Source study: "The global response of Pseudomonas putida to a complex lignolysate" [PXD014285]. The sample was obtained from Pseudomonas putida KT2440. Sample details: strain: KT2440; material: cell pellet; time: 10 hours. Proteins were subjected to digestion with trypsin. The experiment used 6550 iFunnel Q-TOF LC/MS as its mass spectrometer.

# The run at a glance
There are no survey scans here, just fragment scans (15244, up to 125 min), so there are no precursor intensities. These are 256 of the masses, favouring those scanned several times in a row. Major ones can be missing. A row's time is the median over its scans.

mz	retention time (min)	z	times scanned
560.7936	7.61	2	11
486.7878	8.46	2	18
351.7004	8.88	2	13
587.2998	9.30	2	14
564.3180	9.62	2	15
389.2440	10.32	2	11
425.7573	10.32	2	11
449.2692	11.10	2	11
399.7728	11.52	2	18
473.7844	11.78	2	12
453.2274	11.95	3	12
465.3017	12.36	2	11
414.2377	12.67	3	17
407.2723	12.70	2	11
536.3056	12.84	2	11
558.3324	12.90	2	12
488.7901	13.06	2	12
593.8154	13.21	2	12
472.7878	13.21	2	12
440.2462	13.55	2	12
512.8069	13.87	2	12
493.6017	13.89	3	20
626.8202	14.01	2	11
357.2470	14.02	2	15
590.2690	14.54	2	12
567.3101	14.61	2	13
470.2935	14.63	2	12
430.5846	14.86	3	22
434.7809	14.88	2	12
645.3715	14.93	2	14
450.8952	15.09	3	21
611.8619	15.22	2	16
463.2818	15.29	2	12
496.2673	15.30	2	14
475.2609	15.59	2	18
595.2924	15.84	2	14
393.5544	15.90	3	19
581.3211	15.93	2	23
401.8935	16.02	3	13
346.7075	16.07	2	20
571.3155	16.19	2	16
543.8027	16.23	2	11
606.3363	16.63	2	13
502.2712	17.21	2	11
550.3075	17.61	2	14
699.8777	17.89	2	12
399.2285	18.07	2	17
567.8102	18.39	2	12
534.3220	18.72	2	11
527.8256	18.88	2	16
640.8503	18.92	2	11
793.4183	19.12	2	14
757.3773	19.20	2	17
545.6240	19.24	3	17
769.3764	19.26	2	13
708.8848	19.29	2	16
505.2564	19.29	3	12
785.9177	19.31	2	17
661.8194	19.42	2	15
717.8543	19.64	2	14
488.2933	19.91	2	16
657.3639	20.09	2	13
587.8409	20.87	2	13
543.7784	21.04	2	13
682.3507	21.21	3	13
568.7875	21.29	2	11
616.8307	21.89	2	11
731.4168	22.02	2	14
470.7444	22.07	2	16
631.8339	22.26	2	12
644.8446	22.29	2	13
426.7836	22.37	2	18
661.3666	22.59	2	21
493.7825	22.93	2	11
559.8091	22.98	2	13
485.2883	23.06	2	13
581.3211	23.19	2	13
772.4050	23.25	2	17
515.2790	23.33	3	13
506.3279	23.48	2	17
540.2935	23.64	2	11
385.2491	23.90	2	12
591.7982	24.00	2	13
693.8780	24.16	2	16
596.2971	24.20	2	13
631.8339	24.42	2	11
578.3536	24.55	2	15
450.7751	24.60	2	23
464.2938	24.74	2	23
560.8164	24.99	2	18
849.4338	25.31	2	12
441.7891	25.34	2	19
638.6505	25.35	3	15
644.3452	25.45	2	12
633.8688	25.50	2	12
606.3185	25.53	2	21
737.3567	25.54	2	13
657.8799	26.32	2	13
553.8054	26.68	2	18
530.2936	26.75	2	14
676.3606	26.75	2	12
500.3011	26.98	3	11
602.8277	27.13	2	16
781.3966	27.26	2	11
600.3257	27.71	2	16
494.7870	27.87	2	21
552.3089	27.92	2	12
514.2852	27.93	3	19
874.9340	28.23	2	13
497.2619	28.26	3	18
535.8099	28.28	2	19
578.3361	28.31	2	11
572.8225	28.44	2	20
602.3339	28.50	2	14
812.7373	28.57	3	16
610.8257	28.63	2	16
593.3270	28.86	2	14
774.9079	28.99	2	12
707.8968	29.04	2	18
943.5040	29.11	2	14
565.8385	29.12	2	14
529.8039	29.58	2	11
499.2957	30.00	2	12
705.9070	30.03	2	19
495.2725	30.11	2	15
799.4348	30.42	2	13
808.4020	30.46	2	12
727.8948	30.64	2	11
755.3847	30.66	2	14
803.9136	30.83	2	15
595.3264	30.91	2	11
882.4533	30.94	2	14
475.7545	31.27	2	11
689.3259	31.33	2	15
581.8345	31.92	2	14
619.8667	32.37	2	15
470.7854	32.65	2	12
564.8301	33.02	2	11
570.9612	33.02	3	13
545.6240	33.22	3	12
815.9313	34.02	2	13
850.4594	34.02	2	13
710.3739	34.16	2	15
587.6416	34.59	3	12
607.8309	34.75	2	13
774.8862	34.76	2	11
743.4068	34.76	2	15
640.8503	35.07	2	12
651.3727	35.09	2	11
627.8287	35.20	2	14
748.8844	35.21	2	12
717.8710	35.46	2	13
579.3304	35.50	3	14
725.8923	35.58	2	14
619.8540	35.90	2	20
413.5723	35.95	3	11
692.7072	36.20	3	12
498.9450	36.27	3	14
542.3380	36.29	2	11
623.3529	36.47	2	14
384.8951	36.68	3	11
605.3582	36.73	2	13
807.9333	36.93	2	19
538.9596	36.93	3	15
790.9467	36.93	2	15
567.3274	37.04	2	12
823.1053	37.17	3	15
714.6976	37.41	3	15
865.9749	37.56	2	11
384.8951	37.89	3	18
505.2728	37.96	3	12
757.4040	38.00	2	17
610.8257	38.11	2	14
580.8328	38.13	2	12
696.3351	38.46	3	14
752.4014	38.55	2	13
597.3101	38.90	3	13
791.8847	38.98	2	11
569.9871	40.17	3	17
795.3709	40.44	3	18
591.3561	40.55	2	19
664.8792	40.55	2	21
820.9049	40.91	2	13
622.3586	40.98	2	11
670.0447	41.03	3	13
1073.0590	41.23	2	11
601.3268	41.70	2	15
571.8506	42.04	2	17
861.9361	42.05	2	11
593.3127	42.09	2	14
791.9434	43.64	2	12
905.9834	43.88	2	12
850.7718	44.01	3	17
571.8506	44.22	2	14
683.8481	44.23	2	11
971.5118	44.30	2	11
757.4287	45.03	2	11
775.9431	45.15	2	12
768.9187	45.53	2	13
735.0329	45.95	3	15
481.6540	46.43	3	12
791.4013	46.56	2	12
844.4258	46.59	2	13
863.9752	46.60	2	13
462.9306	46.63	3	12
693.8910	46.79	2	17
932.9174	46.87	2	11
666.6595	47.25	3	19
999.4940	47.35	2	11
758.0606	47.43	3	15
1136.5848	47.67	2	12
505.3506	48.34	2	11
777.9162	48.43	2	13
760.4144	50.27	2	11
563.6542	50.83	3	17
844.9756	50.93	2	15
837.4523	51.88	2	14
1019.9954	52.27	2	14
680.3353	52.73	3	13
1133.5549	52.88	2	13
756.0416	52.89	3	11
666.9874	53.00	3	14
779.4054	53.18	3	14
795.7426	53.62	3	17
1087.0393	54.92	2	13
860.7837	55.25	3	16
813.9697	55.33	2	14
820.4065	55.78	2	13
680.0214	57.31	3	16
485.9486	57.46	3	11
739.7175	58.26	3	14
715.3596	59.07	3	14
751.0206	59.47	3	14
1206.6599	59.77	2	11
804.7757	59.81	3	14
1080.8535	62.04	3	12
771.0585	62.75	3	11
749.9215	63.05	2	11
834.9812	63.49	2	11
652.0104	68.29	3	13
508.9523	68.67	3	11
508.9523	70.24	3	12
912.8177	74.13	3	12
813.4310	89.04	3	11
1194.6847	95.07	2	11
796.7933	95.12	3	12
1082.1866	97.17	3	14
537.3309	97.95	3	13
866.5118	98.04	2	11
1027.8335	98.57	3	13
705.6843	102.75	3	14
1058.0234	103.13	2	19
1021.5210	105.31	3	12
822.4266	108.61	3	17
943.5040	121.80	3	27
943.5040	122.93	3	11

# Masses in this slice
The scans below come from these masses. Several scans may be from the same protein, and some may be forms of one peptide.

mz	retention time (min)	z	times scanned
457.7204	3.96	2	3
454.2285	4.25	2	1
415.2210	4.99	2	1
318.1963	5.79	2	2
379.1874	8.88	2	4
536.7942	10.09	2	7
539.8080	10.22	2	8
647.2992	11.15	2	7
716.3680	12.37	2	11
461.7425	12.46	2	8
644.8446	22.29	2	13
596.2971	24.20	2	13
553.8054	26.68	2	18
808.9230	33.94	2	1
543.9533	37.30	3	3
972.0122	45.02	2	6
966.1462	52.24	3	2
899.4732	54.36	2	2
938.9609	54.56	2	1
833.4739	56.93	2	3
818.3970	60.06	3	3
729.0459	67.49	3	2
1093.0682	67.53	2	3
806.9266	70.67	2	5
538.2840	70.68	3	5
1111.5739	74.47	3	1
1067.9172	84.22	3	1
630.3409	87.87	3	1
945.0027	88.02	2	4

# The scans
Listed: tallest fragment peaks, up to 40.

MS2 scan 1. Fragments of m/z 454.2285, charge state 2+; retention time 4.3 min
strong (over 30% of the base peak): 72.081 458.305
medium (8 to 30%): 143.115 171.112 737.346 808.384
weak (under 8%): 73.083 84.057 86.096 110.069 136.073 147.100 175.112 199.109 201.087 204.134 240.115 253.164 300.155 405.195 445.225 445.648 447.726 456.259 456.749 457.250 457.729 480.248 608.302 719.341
What each peak is: 72.081 = V immonium | 73.083 = V immonium iso1 | 143.115 = a2 | 171.112 = b2 | 201.087 = AE internal | 204.134 = y2 | 300.155 = b3 | 445.225 = parent-18^2 | 480.248 = y4 | 608.302 = y5 | 719.341 = y6-18 | 737.346 = y6 | 808.384 = y7
Possible peptides:
1. VAEQFEGK - 0.99
Source protein: Superoxide dismutase [Fe] (sodB, Q88PD5)

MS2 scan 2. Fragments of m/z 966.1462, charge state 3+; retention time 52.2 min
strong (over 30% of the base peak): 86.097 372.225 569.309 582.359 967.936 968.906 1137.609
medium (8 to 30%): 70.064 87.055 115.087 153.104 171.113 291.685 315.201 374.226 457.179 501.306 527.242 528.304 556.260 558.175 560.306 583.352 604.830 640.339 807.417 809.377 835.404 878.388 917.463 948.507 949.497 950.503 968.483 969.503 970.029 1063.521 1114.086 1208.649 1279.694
What each peak is: 70.064 = P immonium | 86.097 = L/I immonium | 87.055 = N immonium | 291.685 = y6^2 | 372.225 = y4 | 528.304 = b5 | 556.260 = PTEEV internal | 560.306 = y11-18^2 | 569.309 = y11^2 | 582.359 = y6 | 604.830 = y12^2 | 640.339 = y13^2 | 807.417 = a8 | 835.404 = b8 | 917.463 = y18^2 | 948.507 = b9 | 1063.521 = b10 | 1137.609 = y11 | 1208.649 = y12 | 1279.694 = y13
Possible peptides:
1. LSDVLSGYIDPDDNIAAPTEEVPIPGAK - 0.90
Source protein: RNA polymerase sigma factor RpoD (rpoD, Q88QU7)

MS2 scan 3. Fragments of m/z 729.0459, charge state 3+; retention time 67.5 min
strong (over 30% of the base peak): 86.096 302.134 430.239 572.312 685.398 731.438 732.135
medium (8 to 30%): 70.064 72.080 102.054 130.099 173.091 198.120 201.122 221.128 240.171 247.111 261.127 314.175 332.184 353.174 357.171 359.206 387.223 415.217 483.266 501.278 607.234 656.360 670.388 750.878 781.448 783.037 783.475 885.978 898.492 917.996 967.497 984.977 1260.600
What each peak is: 70.064 = P immonium | 72.080 = V immonium | 86.096 = L/I immonium | 102.054 = E immonium | 173.091 = b2 | 302.134 = b3 | 359.206 = y3 | 387.223 = a4 | 415.217 = b4 | 430.239 = y4 | 483.266 = y5-18 | 501.278 = y5 | 572.312 = y6 | 685.398 = y7 | 781.448 = b8 | 885.978 = y17^2 | 967.497 = b10
Possible peptides:
1. TAELPGLVGEYEQLLAAASPR - 0.99
Source protein: Medium-chain-fatty-acid CoA ligase (PP_0763, Q88PT5)

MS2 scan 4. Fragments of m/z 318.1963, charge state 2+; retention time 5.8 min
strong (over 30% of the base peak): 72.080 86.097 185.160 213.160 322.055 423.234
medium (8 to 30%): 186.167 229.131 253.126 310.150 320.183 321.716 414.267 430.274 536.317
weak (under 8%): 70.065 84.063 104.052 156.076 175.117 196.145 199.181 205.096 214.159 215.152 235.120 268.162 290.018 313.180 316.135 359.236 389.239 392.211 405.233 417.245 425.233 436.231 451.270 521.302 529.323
What each peak is: none made
Possible peptides: no confident match

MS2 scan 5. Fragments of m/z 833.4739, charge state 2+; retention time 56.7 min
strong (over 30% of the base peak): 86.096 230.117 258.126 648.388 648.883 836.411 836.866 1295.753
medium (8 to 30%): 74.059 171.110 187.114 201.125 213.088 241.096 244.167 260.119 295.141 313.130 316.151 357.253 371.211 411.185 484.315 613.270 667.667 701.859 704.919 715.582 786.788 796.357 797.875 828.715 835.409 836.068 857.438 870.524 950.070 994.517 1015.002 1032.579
What each peak is: 86.096 = L/I immonium | 244.167 = y2 | 258.126 = b2 | 357.253 = y3 | 371.211 = b3 | 648.388 = y12^2 | 648.883 = y12^2 iso1 | 704.919 = y13^2 | 870.524 = y8 | 1295.753 = y12
Possible peptides:
1. WAIPSQIALVTEIPK - 0.90
Source protein: Medium-chain-fatty-acid CoA ligase (PP_0763, Q88PT5)

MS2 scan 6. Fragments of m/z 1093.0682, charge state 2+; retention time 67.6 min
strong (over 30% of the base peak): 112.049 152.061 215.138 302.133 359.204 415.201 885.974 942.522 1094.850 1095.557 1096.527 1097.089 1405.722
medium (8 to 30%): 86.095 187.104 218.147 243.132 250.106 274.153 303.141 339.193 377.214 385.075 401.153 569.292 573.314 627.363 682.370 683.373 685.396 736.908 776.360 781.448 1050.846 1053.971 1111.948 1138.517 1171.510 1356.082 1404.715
Same neutral mass as scan 3, at another charge and at about the same time. Recurring here: that scan's b3, b8, y3, y7 and y17^2.
What each peak is: 86.095 = L/I immonium | 302.133 = b3 | 359.204 = y3 | 569.292 = b6 | 682.370 = b7 | 685.396 = y7 | 781.448 = b8 | 885.974 = y17^2 | 942.522 = y18^2 | 1404.715 = y13 | 1405.722 = y13 iso1
Possible peptides:
1. TAELPGLVGEYEQLLAAASPR - 0.90
Source protein: Medium-chain-fatty-acid CoA ligase (PP_0763, Q88PT5)

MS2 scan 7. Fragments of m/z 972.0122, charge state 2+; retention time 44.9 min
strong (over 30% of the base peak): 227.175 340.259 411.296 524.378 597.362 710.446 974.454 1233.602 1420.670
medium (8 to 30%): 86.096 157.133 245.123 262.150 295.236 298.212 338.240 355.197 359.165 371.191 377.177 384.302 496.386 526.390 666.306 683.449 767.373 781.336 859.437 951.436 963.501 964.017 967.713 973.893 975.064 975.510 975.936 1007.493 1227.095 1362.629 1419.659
What each peak is: none made
Possible peptides: not identified

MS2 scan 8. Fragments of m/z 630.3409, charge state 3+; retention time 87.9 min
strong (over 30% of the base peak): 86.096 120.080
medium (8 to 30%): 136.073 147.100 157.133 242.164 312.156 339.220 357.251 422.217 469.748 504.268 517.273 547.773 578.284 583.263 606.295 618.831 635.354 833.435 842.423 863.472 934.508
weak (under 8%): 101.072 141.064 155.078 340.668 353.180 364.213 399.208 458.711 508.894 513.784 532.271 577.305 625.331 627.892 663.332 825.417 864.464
What each peak is: 86.096 = L/I immonium | 101.072 = Q immonium | 120.080 = F immonium | 312.156 = b3-18 | 357.251 = y3 | 625.331 = b6-18 | 635.354 = y5 | 842.423 = b8 | 863.472 = y7 | 934.508 = y8
Possible peptides:
1. ESIEALQALADLFMPIK - 0.90
Source protein: RNA polymerase sigma factor RpoD (rpoD, Q88QU7)

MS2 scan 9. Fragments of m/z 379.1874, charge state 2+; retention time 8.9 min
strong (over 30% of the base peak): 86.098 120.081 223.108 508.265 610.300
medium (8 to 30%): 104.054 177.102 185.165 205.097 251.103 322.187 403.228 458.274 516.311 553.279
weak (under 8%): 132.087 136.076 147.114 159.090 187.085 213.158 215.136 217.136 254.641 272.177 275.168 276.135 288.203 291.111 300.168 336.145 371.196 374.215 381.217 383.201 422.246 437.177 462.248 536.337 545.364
What each peak is: 104.054 = M immonium | 120.081 = F immonium | 147.114 = y1 | 177.102 = a2 | 187.085 = b2-18 | 205.097 = b2 | 275.168 = y3 | 276.135 = FGA internal | 422.246 = y4 | 553.279 = y5 | 610.300 = y6
Possible peptides:
1. FGMFGAK - 0.99
Source protein: Large ribosomal subunit protein bL31 (rpmE, Q88CU3)

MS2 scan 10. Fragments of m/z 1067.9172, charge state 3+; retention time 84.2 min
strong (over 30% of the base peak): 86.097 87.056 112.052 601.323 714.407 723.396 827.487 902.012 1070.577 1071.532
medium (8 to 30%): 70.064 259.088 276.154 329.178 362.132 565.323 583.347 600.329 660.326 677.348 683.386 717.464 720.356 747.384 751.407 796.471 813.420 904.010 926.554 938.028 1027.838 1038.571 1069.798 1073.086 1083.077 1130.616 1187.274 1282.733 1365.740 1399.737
What each peak is: 70.064 = P immonium | 86.097 = L/I immonium | 87.056 = N immonium | 276.154 = y2 | 601.323 = y5 | 677.348 = b6 | 714.407 = y6 | 796.471 = y14^2 | 813.420 = b8-18 | 827.487 = y7 | 902.012 = y16^2 | 926.554 = y8 | 1073.086 = y20^2 | 1282.733 = y11 | 1399.737 = b14
Possible peptides:
1. YLGLTEPGIIAAEAPNPIVNELVILPDIEK - 0.90
Source protein: AMP nucleosidase (PP_3662, Q88GQ6)

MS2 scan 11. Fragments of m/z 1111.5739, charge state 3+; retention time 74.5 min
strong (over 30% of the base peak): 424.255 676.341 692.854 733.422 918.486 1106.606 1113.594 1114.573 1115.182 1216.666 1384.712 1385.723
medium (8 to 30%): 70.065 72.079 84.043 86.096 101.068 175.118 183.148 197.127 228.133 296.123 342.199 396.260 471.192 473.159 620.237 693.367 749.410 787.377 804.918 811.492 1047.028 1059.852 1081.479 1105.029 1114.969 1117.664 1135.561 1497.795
What each peak is: 70.065 = P immonium | 72.079 = V immonium | 86.096 = L/I immonium | 175.118 = y1 | 228.133 = b3 | 396.260 = a5 | 424.255 = b5 | 692.854 = y13^2 | 749.410 = y14^2 | 1117.664 = b12 | 1384.712 = y13 | 1385.723 = y13 iso1 | 1497.795 = y14
Possible peptides:
1. AGVPVPLVEAAIIDGDGNFLPADGETQGELVLR - 0.60

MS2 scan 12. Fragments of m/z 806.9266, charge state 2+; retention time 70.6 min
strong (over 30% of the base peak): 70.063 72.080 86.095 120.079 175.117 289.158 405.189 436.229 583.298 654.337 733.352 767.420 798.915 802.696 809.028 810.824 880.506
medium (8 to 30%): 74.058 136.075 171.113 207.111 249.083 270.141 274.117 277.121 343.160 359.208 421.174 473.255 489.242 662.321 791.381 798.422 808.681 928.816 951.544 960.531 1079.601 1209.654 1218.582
What each peak is: 86.095 = L/I immonium | 120.079 = F immonium | 171.113 = b2 | 175.117 = y1 | 277.121 = FE internal | 289.158 = y2 | 421.174 = GSFE internal | 436.229 = y3 | 583.298 = y4 | 654.337 = y5 | 662.321 = b6 | 733.352 = b7 | 767.420 = y6 | 798.422 = parent-17^2 | 880.506 = y7 | 951.544 = y8 | 1079.601 = y9
Possible peptides:
1. IGSFEQALIAFFNR - 0.99
Source protein: ATP synthase subunit alpha (atpA, Q88BX2)

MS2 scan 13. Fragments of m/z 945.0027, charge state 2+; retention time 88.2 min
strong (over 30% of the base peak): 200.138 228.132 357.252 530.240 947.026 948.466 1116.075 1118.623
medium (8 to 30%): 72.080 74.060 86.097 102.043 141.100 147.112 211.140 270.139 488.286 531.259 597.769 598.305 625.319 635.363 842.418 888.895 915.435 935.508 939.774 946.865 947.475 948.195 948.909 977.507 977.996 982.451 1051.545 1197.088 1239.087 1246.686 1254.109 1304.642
Same neutral mass as scan 8, in a different charge state and at about the same time. Recurring here: scan 8's b8, y3 and y5.
What each peak is: 86.097 = L/I immonium | 147.112 = y1 | 357.252 = y3 | 488.286 = y4 | 530.240 = b5 | 625.319 = b6-18 | 635.363 = y5 | 842.418 = b8 | 1118.623 = y10 | 1246.686 = y11
Possible peptides:
1. ESIEALQALADLFMPIK - 0.99
Source protein: RNA polymerase sigma factor RpoD (rpoD, Q88QU7)

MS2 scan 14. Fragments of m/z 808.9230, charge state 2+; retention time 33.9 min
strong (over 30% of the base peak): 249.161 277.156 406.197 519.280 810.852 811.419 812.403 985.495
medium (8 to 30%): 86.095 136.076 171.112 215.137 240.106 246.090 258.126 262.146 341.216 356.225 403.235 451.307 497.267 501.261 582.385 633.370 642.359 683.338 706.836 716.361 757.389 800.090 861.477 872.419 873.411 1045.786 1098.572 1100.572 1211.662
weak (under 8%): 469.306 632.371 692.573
What each peak is: 86.095 = L/I immonium | 136.076 = Y immonium | 171.112 = VA internal | 249.161 = a2 | 277.156 = b2 | 406.197 = b3 | 469.306 = EIII internal | 519.280 = b4 | 632.371 = b5 | 642.359 = y6 | 757.389 = y7 | 872.419 = y8 | 985.495 = y9 | 1098.572 = y10 | 1211.662 = y11
Possible peptides:
1. LYEIIIDDPAEVAR - 0.99
Source protein: AMP nucleosidase (PP_3662, Q88GQ6)

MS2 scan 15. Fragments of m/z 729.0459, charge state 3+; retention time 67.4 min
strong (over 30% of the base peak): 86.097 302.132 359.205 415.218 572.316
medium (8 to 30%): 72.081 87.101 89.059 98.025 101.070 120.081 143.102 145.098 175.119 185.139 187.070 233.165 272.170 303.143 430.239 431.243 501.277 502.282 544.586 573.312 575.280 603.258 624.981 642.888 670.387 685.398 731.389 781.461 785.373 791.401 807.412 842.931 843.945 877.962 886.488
Same precursor as scan 3 and at about the same time. Recurring here: that scan's b3, b4, b8, y3, y4, y5, y6 and y7.
What each peak is: 72.081 = V immonium | 86.097 = L/I immonium | 87.101 = L/I immonium iso1 | 101.070 = Q immonium | 145.098 = a2 | 175.119 = y1 | 187.070 = GE internal | 272.170 = y2 | 302.132 = b3 | 359.205 = y3 | 415.218 = b4 | 430.239 = y4 | 501.277 = y5 | 572.316 = y6 | 685.398 = y7 | 781.461 = b8
Possible peptides:
1. TAELPGLVGEYEQLLAAASPR - 0.99
Source protein: Medium-chain-fatty-acid CoA ligase (PP_0763, Q88PT5)

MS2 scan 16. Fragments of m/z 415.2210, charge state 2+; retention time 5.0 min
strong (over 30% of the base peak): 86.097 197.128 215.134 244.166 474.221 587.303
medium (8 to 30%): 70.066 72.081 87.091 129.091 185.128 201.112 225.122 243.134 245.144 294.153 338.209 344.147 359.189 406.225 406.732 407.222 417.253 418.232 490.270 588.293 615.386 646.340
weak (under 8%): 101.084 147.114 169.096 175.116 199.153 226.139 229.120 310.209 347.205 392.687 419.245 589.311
What each peak is: 70.066 = P immonium | 86.097 = L/I immonium | 147.114 = y1 | 225.122 = b2-18 | 229.120 = LD internal | 243.134 = b2 | 244.166 = y2 | 294.153 = y5^2 | 338.209 = b3-18 | 344.147 = LDD internal | 359.189 = y3 | 474.221 = y4 | 587.303 = y5
Possible peptides:
1. EILDDPK - 0.90
Source protein: Small ribosomal subunit protein uS7 (rpsG, Q88QN9)

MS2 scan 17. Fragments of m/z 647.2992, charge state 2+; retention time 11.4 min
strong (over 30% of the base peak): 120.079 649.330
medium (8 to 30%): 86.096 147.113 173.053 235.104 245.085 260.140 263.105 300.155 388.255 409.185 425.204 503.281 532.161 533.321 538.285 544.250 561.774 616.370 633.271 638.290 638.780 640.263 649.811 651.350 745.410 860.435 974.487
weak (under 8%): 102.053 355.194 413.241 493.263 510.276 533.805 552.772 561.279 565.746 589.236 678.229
What each peak is: 86.096 = L/I immonium | 120.079 = F immonium | 147.113 = y1 | 173.053 = b2 | 263.105 = DF internal | 300.155 = IDA internal | 388.255 = y4 | 503.281 = y5 | 532.161 = b5-17 | 552.772 = y10-17^2 | 561.279 = y10^2 | 616.370 = y6 | 638.290 = parent-18^2 | 638.780 = parent-17^2 | 678.229 = b6 | 745.410 = y7 | 860.435 = y8 | 974.487 = y9
Possible peptides:
1. GDFNDEIDAGLK - 0.50
2. GDFNDEIDAGIK - 0.50
Source protein: ATP synthase subunit alpha (atpA, Q88BX2)

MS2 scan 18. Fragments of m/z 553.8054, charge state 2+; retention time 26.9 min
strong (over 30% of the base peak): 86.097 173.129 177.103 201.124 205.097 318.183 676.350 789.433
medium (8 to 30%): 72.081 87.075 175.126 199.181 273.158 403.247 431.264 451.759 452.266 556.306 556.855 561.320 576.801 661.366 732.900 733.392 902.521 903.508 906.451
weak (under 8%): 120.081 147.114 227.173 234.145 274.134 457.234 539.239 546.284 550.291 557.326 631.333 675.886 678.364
What each peak is: 72.081 = V immonium | 86.097 = L/I immonium | 120.081 = F immonium | 147.114 = y1 | 177.103 = a2 | 199.181 = LI-28 internal | 205.097 = b2 | 227.173 = LI internal | 234.145 = y2 | 318.183 = b3 | 431.264 = b4 | 451.759 = y8^2 | 546.284 = b5 | 561.320 = y5 | 676.350 = y6 | 789.433 = y7 | 902.521 = y8
Possible peptides:
1. GFLIDVEVSK - 0.99
Source protein: ATP synthase subunit alpha (atpA, Q88BX2)

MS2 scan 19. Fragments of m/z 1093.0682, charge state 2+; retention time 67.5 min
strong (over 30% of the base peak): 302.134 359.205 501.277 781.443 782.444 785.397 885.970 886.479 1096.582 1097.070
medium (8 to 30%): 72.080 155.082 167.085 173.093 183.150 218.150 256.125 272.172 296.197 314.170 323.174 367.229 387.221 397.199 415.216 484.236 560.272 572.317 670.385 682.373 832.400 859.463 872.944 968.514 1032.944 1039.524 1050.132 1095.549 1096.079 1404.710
The same precursor as scan 6 and at about the same time. Shared peaks include that scan's b3, b7, b8, y3, y13 and y17^2.
What each peak is: 72.080 = V immonium | 155.082 = b2-18 | 173.093 = b2 | 272.172 = y2 | 302.134 = b3 | 314.170 = AEL internal | 359.205 = y3 | 387.221 = a4 | 415.216 = b4 | 501.277 = y5 | 572.317 = y6 | 682.373 = b7 | 781.443 = b8 | 885.970 = y17^2 | 886.479 = y17^2 iso1 | 1404.710 = y13
Possible peptides:
1. TAELPGLVGEYEQLLAAASPR - 0.90
Source protein: Medium-chain-fatty-acid CoA ligase (PP_0763, Q88PT5)

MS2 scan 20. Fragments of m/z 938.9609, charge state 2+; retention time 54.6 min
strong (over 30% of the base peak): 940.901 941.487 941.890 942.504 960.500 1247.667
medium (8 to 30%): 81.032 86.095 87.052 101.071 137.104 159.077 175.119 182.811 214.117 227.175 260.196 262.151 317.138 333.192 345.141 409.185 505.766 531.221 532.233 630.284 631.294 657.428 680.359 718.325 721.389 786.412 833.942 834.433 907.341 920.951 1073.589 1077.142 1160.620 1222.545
What each peak is: 86.095 = L/I immonium | 159.077 = b2 | 175.119 = y1 | 262.151 = y2 | 345.141 = b4 | 531.221 = b5 | 630.284 = b6 | 960.500 = y8 | 1073.589 = y9 | 1160.620 = y10
Possible peptides:
1. TGGEWVSSLDLEDLISR - 0.99
Source protein: Medium-chain-fatty-acid CoA ligase (PP_0763, Q88PT5)

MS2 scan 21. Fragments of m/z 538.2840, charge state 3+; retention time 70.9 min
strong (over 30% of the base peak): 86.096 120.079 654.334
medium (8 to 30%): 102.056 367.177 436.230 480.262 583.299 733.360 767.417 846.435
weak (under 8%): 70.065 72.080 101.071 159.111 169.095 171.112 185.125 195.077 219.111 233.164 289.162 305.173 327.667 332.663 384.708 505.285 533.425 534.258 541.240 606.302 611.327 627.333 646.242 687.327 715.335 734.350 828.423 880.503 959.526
The same neutral mass as scan 12, in a different charge state and at about the same time. The peaks in common include that scan's b2, b7, y2, y3, y4, y5, y6 and y7.
What each peak is: 86.096 = L/I immonium | 101.071 = Q immonium | 102.056 = E immonium | 120.079 = F immonium | 171.112 = b2 | 219.111 = AF internal | 289.162 = y2 | 327.667 = y5^2 | 436.230 = y3 | 534.258 = b5 | 583.299 = y4 | 654.334 = y5 | 715.335 = b7-18 | 733.360 = b7 | 767.417 = y6 | 828.423 = b8-18 | 846.435 = b8 | 880.503 = y7 | 959.526 = b9
Possible peptides:
1. IGSFEQALIAFFNR - 0.99
Source protein: ATP synthase subunit alpha (atpA, Q88BX2)

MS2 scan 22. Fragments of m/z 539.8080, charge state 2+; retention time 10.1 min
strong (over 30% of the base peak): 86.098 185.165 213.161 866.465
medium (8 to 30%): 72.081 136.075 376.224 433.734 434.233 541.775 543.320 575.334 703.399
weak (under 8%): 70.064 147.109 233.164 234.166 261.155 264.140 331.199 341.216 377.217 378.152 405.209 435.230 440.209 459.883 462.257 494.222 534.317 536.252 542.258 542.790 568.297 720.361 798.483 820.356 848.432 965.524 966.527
What each peak is: 72.081 = V immonium | 86.098 = L/I immonium | 136.075 = Y immonium | 185.165 = a2 | 213.161 = b2 | 376.224 = b3 | 433.734 = y8^2 | 462.257 = y4 | 575.334 = y5 | 703.399 = y7 | 866.465 = y8 | 965.524 = y9
Possible peptides:
1. IVYGALDTVK - 0.99
Source protein: Small ribosomal subunit protein uS7 (rpsG, Q88QN9)

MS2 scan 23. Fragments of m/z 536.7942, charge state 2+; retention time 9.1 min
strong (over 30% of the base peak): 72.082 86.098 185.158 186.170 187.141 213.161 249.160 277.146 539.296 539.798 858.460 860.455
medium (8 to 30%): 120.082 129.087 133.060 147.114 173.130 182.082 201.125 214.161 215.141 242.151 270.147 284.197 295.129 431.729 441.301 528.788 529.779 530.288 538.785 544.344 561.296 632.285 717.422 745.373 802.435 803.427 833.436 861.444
What each peak is: 86.098 = L/I immonium | 147.114 = y1 | 187.141 = a2 | 215.141 = b2 | 441.301 = b4 | 632.285 = y6 | 745.373 = y7 | 858.460 = y8
Possible peptides:
1. TLLLTDGPDK - 0.60
Source protein: Medium-chain-fatty-acid CoA ligase (PP_0763, Q88PT5), if the peptide is right

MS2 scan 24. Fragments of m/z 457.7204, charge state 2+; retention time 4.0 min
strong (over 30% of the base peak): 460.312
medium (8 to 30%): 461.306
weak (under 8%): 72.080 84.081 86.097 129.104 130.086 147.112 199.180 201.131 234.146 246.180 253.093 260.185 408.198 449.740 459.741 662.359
What each peak is: 84.081 = K-17 immonium | 86.097 = L/I immonium | 129.104 = y1-18 | 130.086 = y1-17 | 147.112 = y1 | 253.093 = b2 | 662.359 = y6
Possible peptides:
1. DHAELMAK - 0.90
Source protein: ATP synthase subunit alpha (atpA, Q88BX2)

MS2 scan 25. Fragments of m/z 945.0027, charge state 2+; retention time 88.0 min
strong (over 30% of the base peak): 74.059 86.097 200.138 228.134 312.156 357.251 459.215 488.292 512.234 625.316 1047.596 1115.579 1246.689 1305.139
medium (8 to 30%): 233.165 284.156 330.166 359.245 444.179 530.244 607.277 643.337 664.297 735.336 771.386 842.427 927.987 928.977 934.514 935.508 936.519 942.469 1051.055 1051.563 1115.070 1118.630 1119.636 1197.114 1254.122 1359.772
Same precursor as scan 13 and at about the same time. Recurring here: that scan's b5, b8, y3, y4, y10 and y11.
What each peak is: 86.097 = L/I immonium | 312.156 = b3-18 | 330.166 = b3 | 357.251 = y3 | 459.215 = b4 | 488.292 = y4 | 512.234 = b5-18 | 530.244 = b5 | 625.316 = b6-18 | 643.337 = b6 | 771.386 = b7 | 842.427 = b8 | 934.514 = y8 | 1047.596 = y9 | 1118.630 = y10 | 1119.636 = y10 iso1 | 1246.689 = y11 | 1359.772 = y12
Possible peptides:
1. ESIEALQALADLFMPIK - 0.99
Source protein: RNA polymerase sigma factor RpoD (rpoD, Q88QU7)

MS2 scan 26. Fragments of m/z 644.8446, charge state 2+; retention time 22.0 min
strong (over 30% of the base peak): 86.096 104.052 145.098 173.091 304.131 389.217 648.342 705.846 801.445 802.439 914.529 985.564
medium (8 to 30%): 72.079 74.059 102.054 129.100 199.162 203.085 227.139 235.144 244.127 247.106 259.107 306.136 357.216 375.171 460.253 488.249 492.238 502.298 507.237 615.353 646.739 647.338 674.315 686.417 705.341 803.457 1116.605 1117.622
What each peak is: 74.059 = a1 | 86.096 = L/I immonium | 104.052 = M immonium | 129.100 = y1-18 | 145.098 = a2 | 173.091 = b2 | 203.085 = AM internal | 304.131 = b3 | 375.171 = b4 | 389.217 = y3 | 488.249 = b5 | 502.298 = y4 | 674.315 = b7 | 686.417 = y6 | 801.445 = y7 | 914.529 = y8 | 985.564 = y9 | 1116.605 = y10
Possible peptides:
1. TAMAIDAIINQK - 0.99
Source protein: ATP synthase subunit alpha (atpA, Q88BX2)

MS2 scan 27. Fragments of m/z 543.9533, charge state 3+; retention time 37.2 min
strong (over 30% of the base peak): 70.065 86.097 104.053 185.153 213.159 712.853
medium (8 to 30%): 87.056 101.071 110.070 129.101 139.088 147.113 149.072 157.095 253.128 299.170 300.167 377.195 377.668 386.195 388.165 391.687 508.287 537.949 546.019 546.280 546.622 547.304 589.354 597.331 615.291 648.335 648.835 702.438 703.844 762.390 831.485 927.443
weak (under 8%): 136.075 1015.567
What each peak is: 70.065 = P immonium | 86.097 = L/I immonium | 87.056 = N immonium | 101.071 = Q immonium | 104.053 = M immonium | 129.101 = y1-18 | 147.113 = y1 | 388.165 = b3 | 508.287 = y9^2 | 537.949 = parent-18^3 | 589.354 = y5 | 615.291 = b5 | 702.438 = y6 | 831.485 = y7 | 1015.567 = y9
Possible peptides:
1. MQQLNPSEISEIIK - 0.90
Source protein: ATP synthase subunit alpha (atpA, Q88BX2)

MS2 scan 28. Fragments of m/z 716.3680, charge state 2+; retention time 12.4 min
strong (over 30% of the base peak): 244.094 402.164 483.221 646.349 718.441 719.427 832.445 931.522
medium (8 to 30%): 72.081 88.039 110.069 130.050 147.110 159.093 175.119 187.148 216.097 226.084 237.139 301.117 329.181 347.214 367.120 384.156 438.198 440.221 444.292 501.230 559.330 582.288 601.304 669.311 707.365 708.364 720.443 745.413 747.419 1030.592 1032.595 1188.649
What each peak is: 72.081 = V immonium | 88.039 = D immonium | 175.119 = y1 | 216.097 = a2 | 226.084 = b2-18 | 244.094 = b2 | 301.117 = b3 | 384.156 = b4-18 | 402.164 = b4 | 444.292 = y4 | 483.221 = b5-18 | 501.230 = b5 | 559.330 = y5 | 582.288 = b6-18 | 646.349 = y6 | 669.311 = b7-18 | 707.365 = parent-18^2 | 745.413 = y7 | 832.445 = y8 | 931.522 = y9 | 1030.592 = y10 | 1188.649 = y12
Possible peptides:
1. NEGTVVSVSDGIVR - 0.99
Source protein: ATP synthase subunit alpha (atpA, Q88BX2)

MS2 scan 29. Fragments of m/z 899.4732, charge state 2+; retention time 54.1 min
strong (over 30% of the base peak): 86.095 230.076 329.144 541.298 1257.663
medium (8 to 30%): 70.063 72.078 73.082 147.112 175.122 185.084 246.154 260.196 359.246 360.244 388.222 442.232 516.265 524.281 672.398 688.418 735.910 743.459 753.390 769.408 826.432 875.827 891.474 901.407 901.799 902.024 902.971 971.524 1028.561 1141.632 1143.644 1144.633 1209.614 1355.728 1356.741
What each peak is: 72.078 = V immonium | 86.095 = L/I immonium | 175.122 = y1 | 230.076 = b2 | 246.154 = y2 | 329.144 = b3 | 359.246 = y3 | 442.232 = b4 | 524.281 = b5-17 | 541.298 = b5 | 672.398 = y6 | 769.408 = b7 | 826.432 = b8 | 971.524 = y9 | 1028.561 = y10 | 1141.632 = y11 | 1355.728 = y13 | 1356.741 = y13 iso1
Possible peptides:
1. DNVIVDLGNNAEALLAR isolated at M+1 - 0.90
Source protein: Transcription termination/antitermination protein NusA (nusA, Q88DV6)

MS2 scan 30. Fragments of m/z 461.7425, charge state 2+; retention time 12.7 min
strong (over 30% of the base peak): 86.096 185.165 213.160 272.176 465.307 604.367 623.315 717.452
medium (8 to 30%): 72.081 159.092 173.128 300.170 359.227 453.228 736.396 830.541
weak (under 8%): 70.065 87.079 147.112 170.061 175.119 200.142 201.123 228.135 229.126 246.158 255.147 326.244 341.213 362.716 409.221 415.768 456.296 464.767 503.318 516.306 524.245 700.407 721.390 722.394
What each peak is: 72.081 = V immonium | 86.096 = L/I immonium | 159.092 = W immonium | 175.119 = y1 | 229.126 = y2-17 | 246.158 = y2 | 272.176 = a2 | 300.170 = b2 | 409.221 = y3 | 453.228 = parent-17^2 | 524.245 = y4 | 623.315 = y5 | 736.396 = y6
Possible peptides:
1. WLVDYAR - 0.90
Source protein: Small ribosomal subunit protein uS7 (rpsG, Q88QN9)

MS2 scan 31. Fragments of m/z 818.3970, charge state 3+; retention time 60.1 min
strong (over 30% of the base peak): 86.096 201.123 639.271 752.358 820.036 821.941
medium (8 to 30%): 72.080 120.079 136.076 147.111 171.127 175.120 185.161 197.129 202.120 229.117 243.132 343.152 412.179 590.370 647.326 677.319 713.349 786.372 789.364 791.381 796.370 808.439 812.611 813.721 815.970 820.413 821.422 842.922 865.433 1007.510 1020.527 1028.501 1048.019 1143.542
What each peak is: 72.080 = V immonium | 86.096 = L/I immonium | 120.079 = F immonium | 136.076 = Y immonium | 175.120 = y1 | 201.123 = a2 | 229.117 = b2 | 639.271 = y5 | 713.349 = b14^2 | 752.358 = y6 | 791.381 = b8-18 | 865.433 = y7 | 1028.501 = y8 | 1143.542 = y9
Possible peptides:
1. EVMGAIAHFPGTVDYILGEYDR - 0.90
Source protein: RNA polymerase sigma factor RpoD (rpoD, Q88QU7)

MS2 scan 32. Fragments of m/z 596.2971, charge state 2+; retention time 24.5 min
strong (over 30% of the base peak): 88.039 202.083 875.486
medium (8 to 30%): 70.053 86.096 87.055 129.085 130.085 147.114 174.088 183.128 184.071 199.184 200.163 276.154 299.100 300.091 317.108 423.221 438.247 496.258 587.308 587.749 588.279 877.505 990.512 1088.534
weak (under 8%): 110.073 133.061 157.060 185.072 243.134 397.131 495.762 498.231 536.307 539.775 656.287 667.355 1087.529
What each peak is: 86.096 = L/I immonium | 87.055 = a1 | 88.039 = D immonium | 130.085 = y1-17 | 147.114 = y1 | 174.088 = a2 | 184.071 = b2-18 | 202.083 = b2 | 243.134 = LE internal | 276.154 = y2 | 299.100 = b3-18 | 317.108 = b3 | 397.131 = b4-17 | 423.221 = y3 | 438.247 = y7^2 | 495.762 = y8^2 | 536.307 = y4 | 656.287 = b6 | 875.486 = y7 | 990.512 = y8
Possible peptides:
1. NSDPLEIFEK - 0.99
Source protein: Small ribosomal subunit protein uS7 (rpsG, Q88QN9)

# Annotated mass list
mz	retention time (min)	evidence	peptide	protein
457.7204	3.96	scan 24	DHAELMAK	atpA
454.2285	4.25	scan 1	VAEQFEGK	sodB
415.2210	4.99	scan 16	EILDDPK	rpsG
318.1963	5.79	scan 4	not assigned	-
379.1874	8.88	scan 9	FGMFGAK	rpmE
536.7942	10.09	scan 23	TLLLTDGPDK (uncertain)	Medium-chain-fatty-acid CoA ligase (Q88PT5), if the peptide is right
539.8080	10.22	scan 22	IVYGALDTVK	rpsG
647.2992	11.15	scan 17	GDFNDEIDAGLK (I or L uncertain)	atpA
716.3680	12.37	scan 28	NEGTVVSVSDGIVR	atpA
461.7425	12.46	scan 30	WLVDYAR	rpsG
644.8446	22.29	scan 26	TAMAIDAIINQK	atpA
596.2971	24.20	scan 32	NSDPLEIFEK	rpsG
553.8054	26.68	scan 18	GFLIDVEVSK	atpA
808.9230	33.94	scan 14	LYEIIIDDPAEVAR	AMP nucleosidase (Q88GQ6)
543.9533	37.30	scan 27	MQQLNPSEISEIIK	atpA
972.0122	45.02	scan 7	not assigned	-
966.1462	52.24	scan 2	LSDVLSGYIDPDDNIAAPTEEVPIPGAK	rpoD
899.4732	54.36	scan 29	DNVIVDLGNNAEALLAR isolated at M+1	nusA
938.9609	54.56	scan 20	TGGEWVSSLDLEDLISR	Medium-chain-fatty-acid CoA ligase (Q88PT5)
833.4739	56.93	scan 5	WAIPSQIALVTEIPK	Medium-chain-fatty-acid CoA ligase (Q88PT5)
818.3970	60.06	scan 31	EVMGAIAHFPGTVDYILGEYDR	rpoD
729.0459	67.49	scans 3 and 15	TAELPGLVGEYEQLLAAASPR	Medium-chain-fatty-acid CoA ligase (Q88PT5)
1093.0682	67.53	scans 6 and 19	TAELPGLVGEYEQLLAAASPR	Medium-chain-fatty-acid CoA ligase (Q88PT5)
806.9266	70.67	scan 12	IGSFEQALIAFFNR	atpA
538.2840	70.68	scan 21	IGSFEQALIAFFNR	atpA
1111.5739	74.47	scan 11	AGVPVPLVEAAIIDGDGNFLPADGETQGELVLR (uncertain)	-
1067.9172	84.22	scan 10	YLGLTEPGIIAAEAPNPIVNELVILPDIEK	AMP nucleosidase (Q88GQ6)
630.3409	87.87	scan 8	ESIEALQALADLFMPIK	rpoD
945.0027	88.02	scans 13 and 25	ESIEALQALADLFMPIK	rpoD

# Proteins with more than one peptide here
- Scans 2, 8, 13, 25 and 31: 3 peptides of RNA polymerase sigma factor RpoD (rpoD, Q88QU7). These scans cover residues 131-152, 160-187 and 247-263 of its 616 residues.
- Scans 3, 5, 6, 15, 19 and 20: 3 peptides of Medium-chain-fatty-acid CoA ligase (PP_0763, Q88PT5). These scans cover residues 152-172, 447-463 and 517-531 of its 560 residues. Scan 23 may belong here too.
- Scans 10 and 14: 2 peptides of AMP nucleosidase (PP_3662, Q88GQ6). These scans cover residues 213-242 and 316-329 of its 457 residues.
- Scans 12, 17, 18, 21, 24, 26, 27 and 28: 7 peptides of ATP synthase subunit alpha (atpA, Q88BX2). These scans cover residues 1-14, 28-41, 177-188, 455-486 and 491-502 of its 514 residues.
- Scans 16, 22, 30 and 32: 4 peptides of Small ribosomal subunit protein uS7 (rpsG, Q88QN9). These scans cover residues 11-17, 42-51, 55-64 and 103-109 of its 156 residues.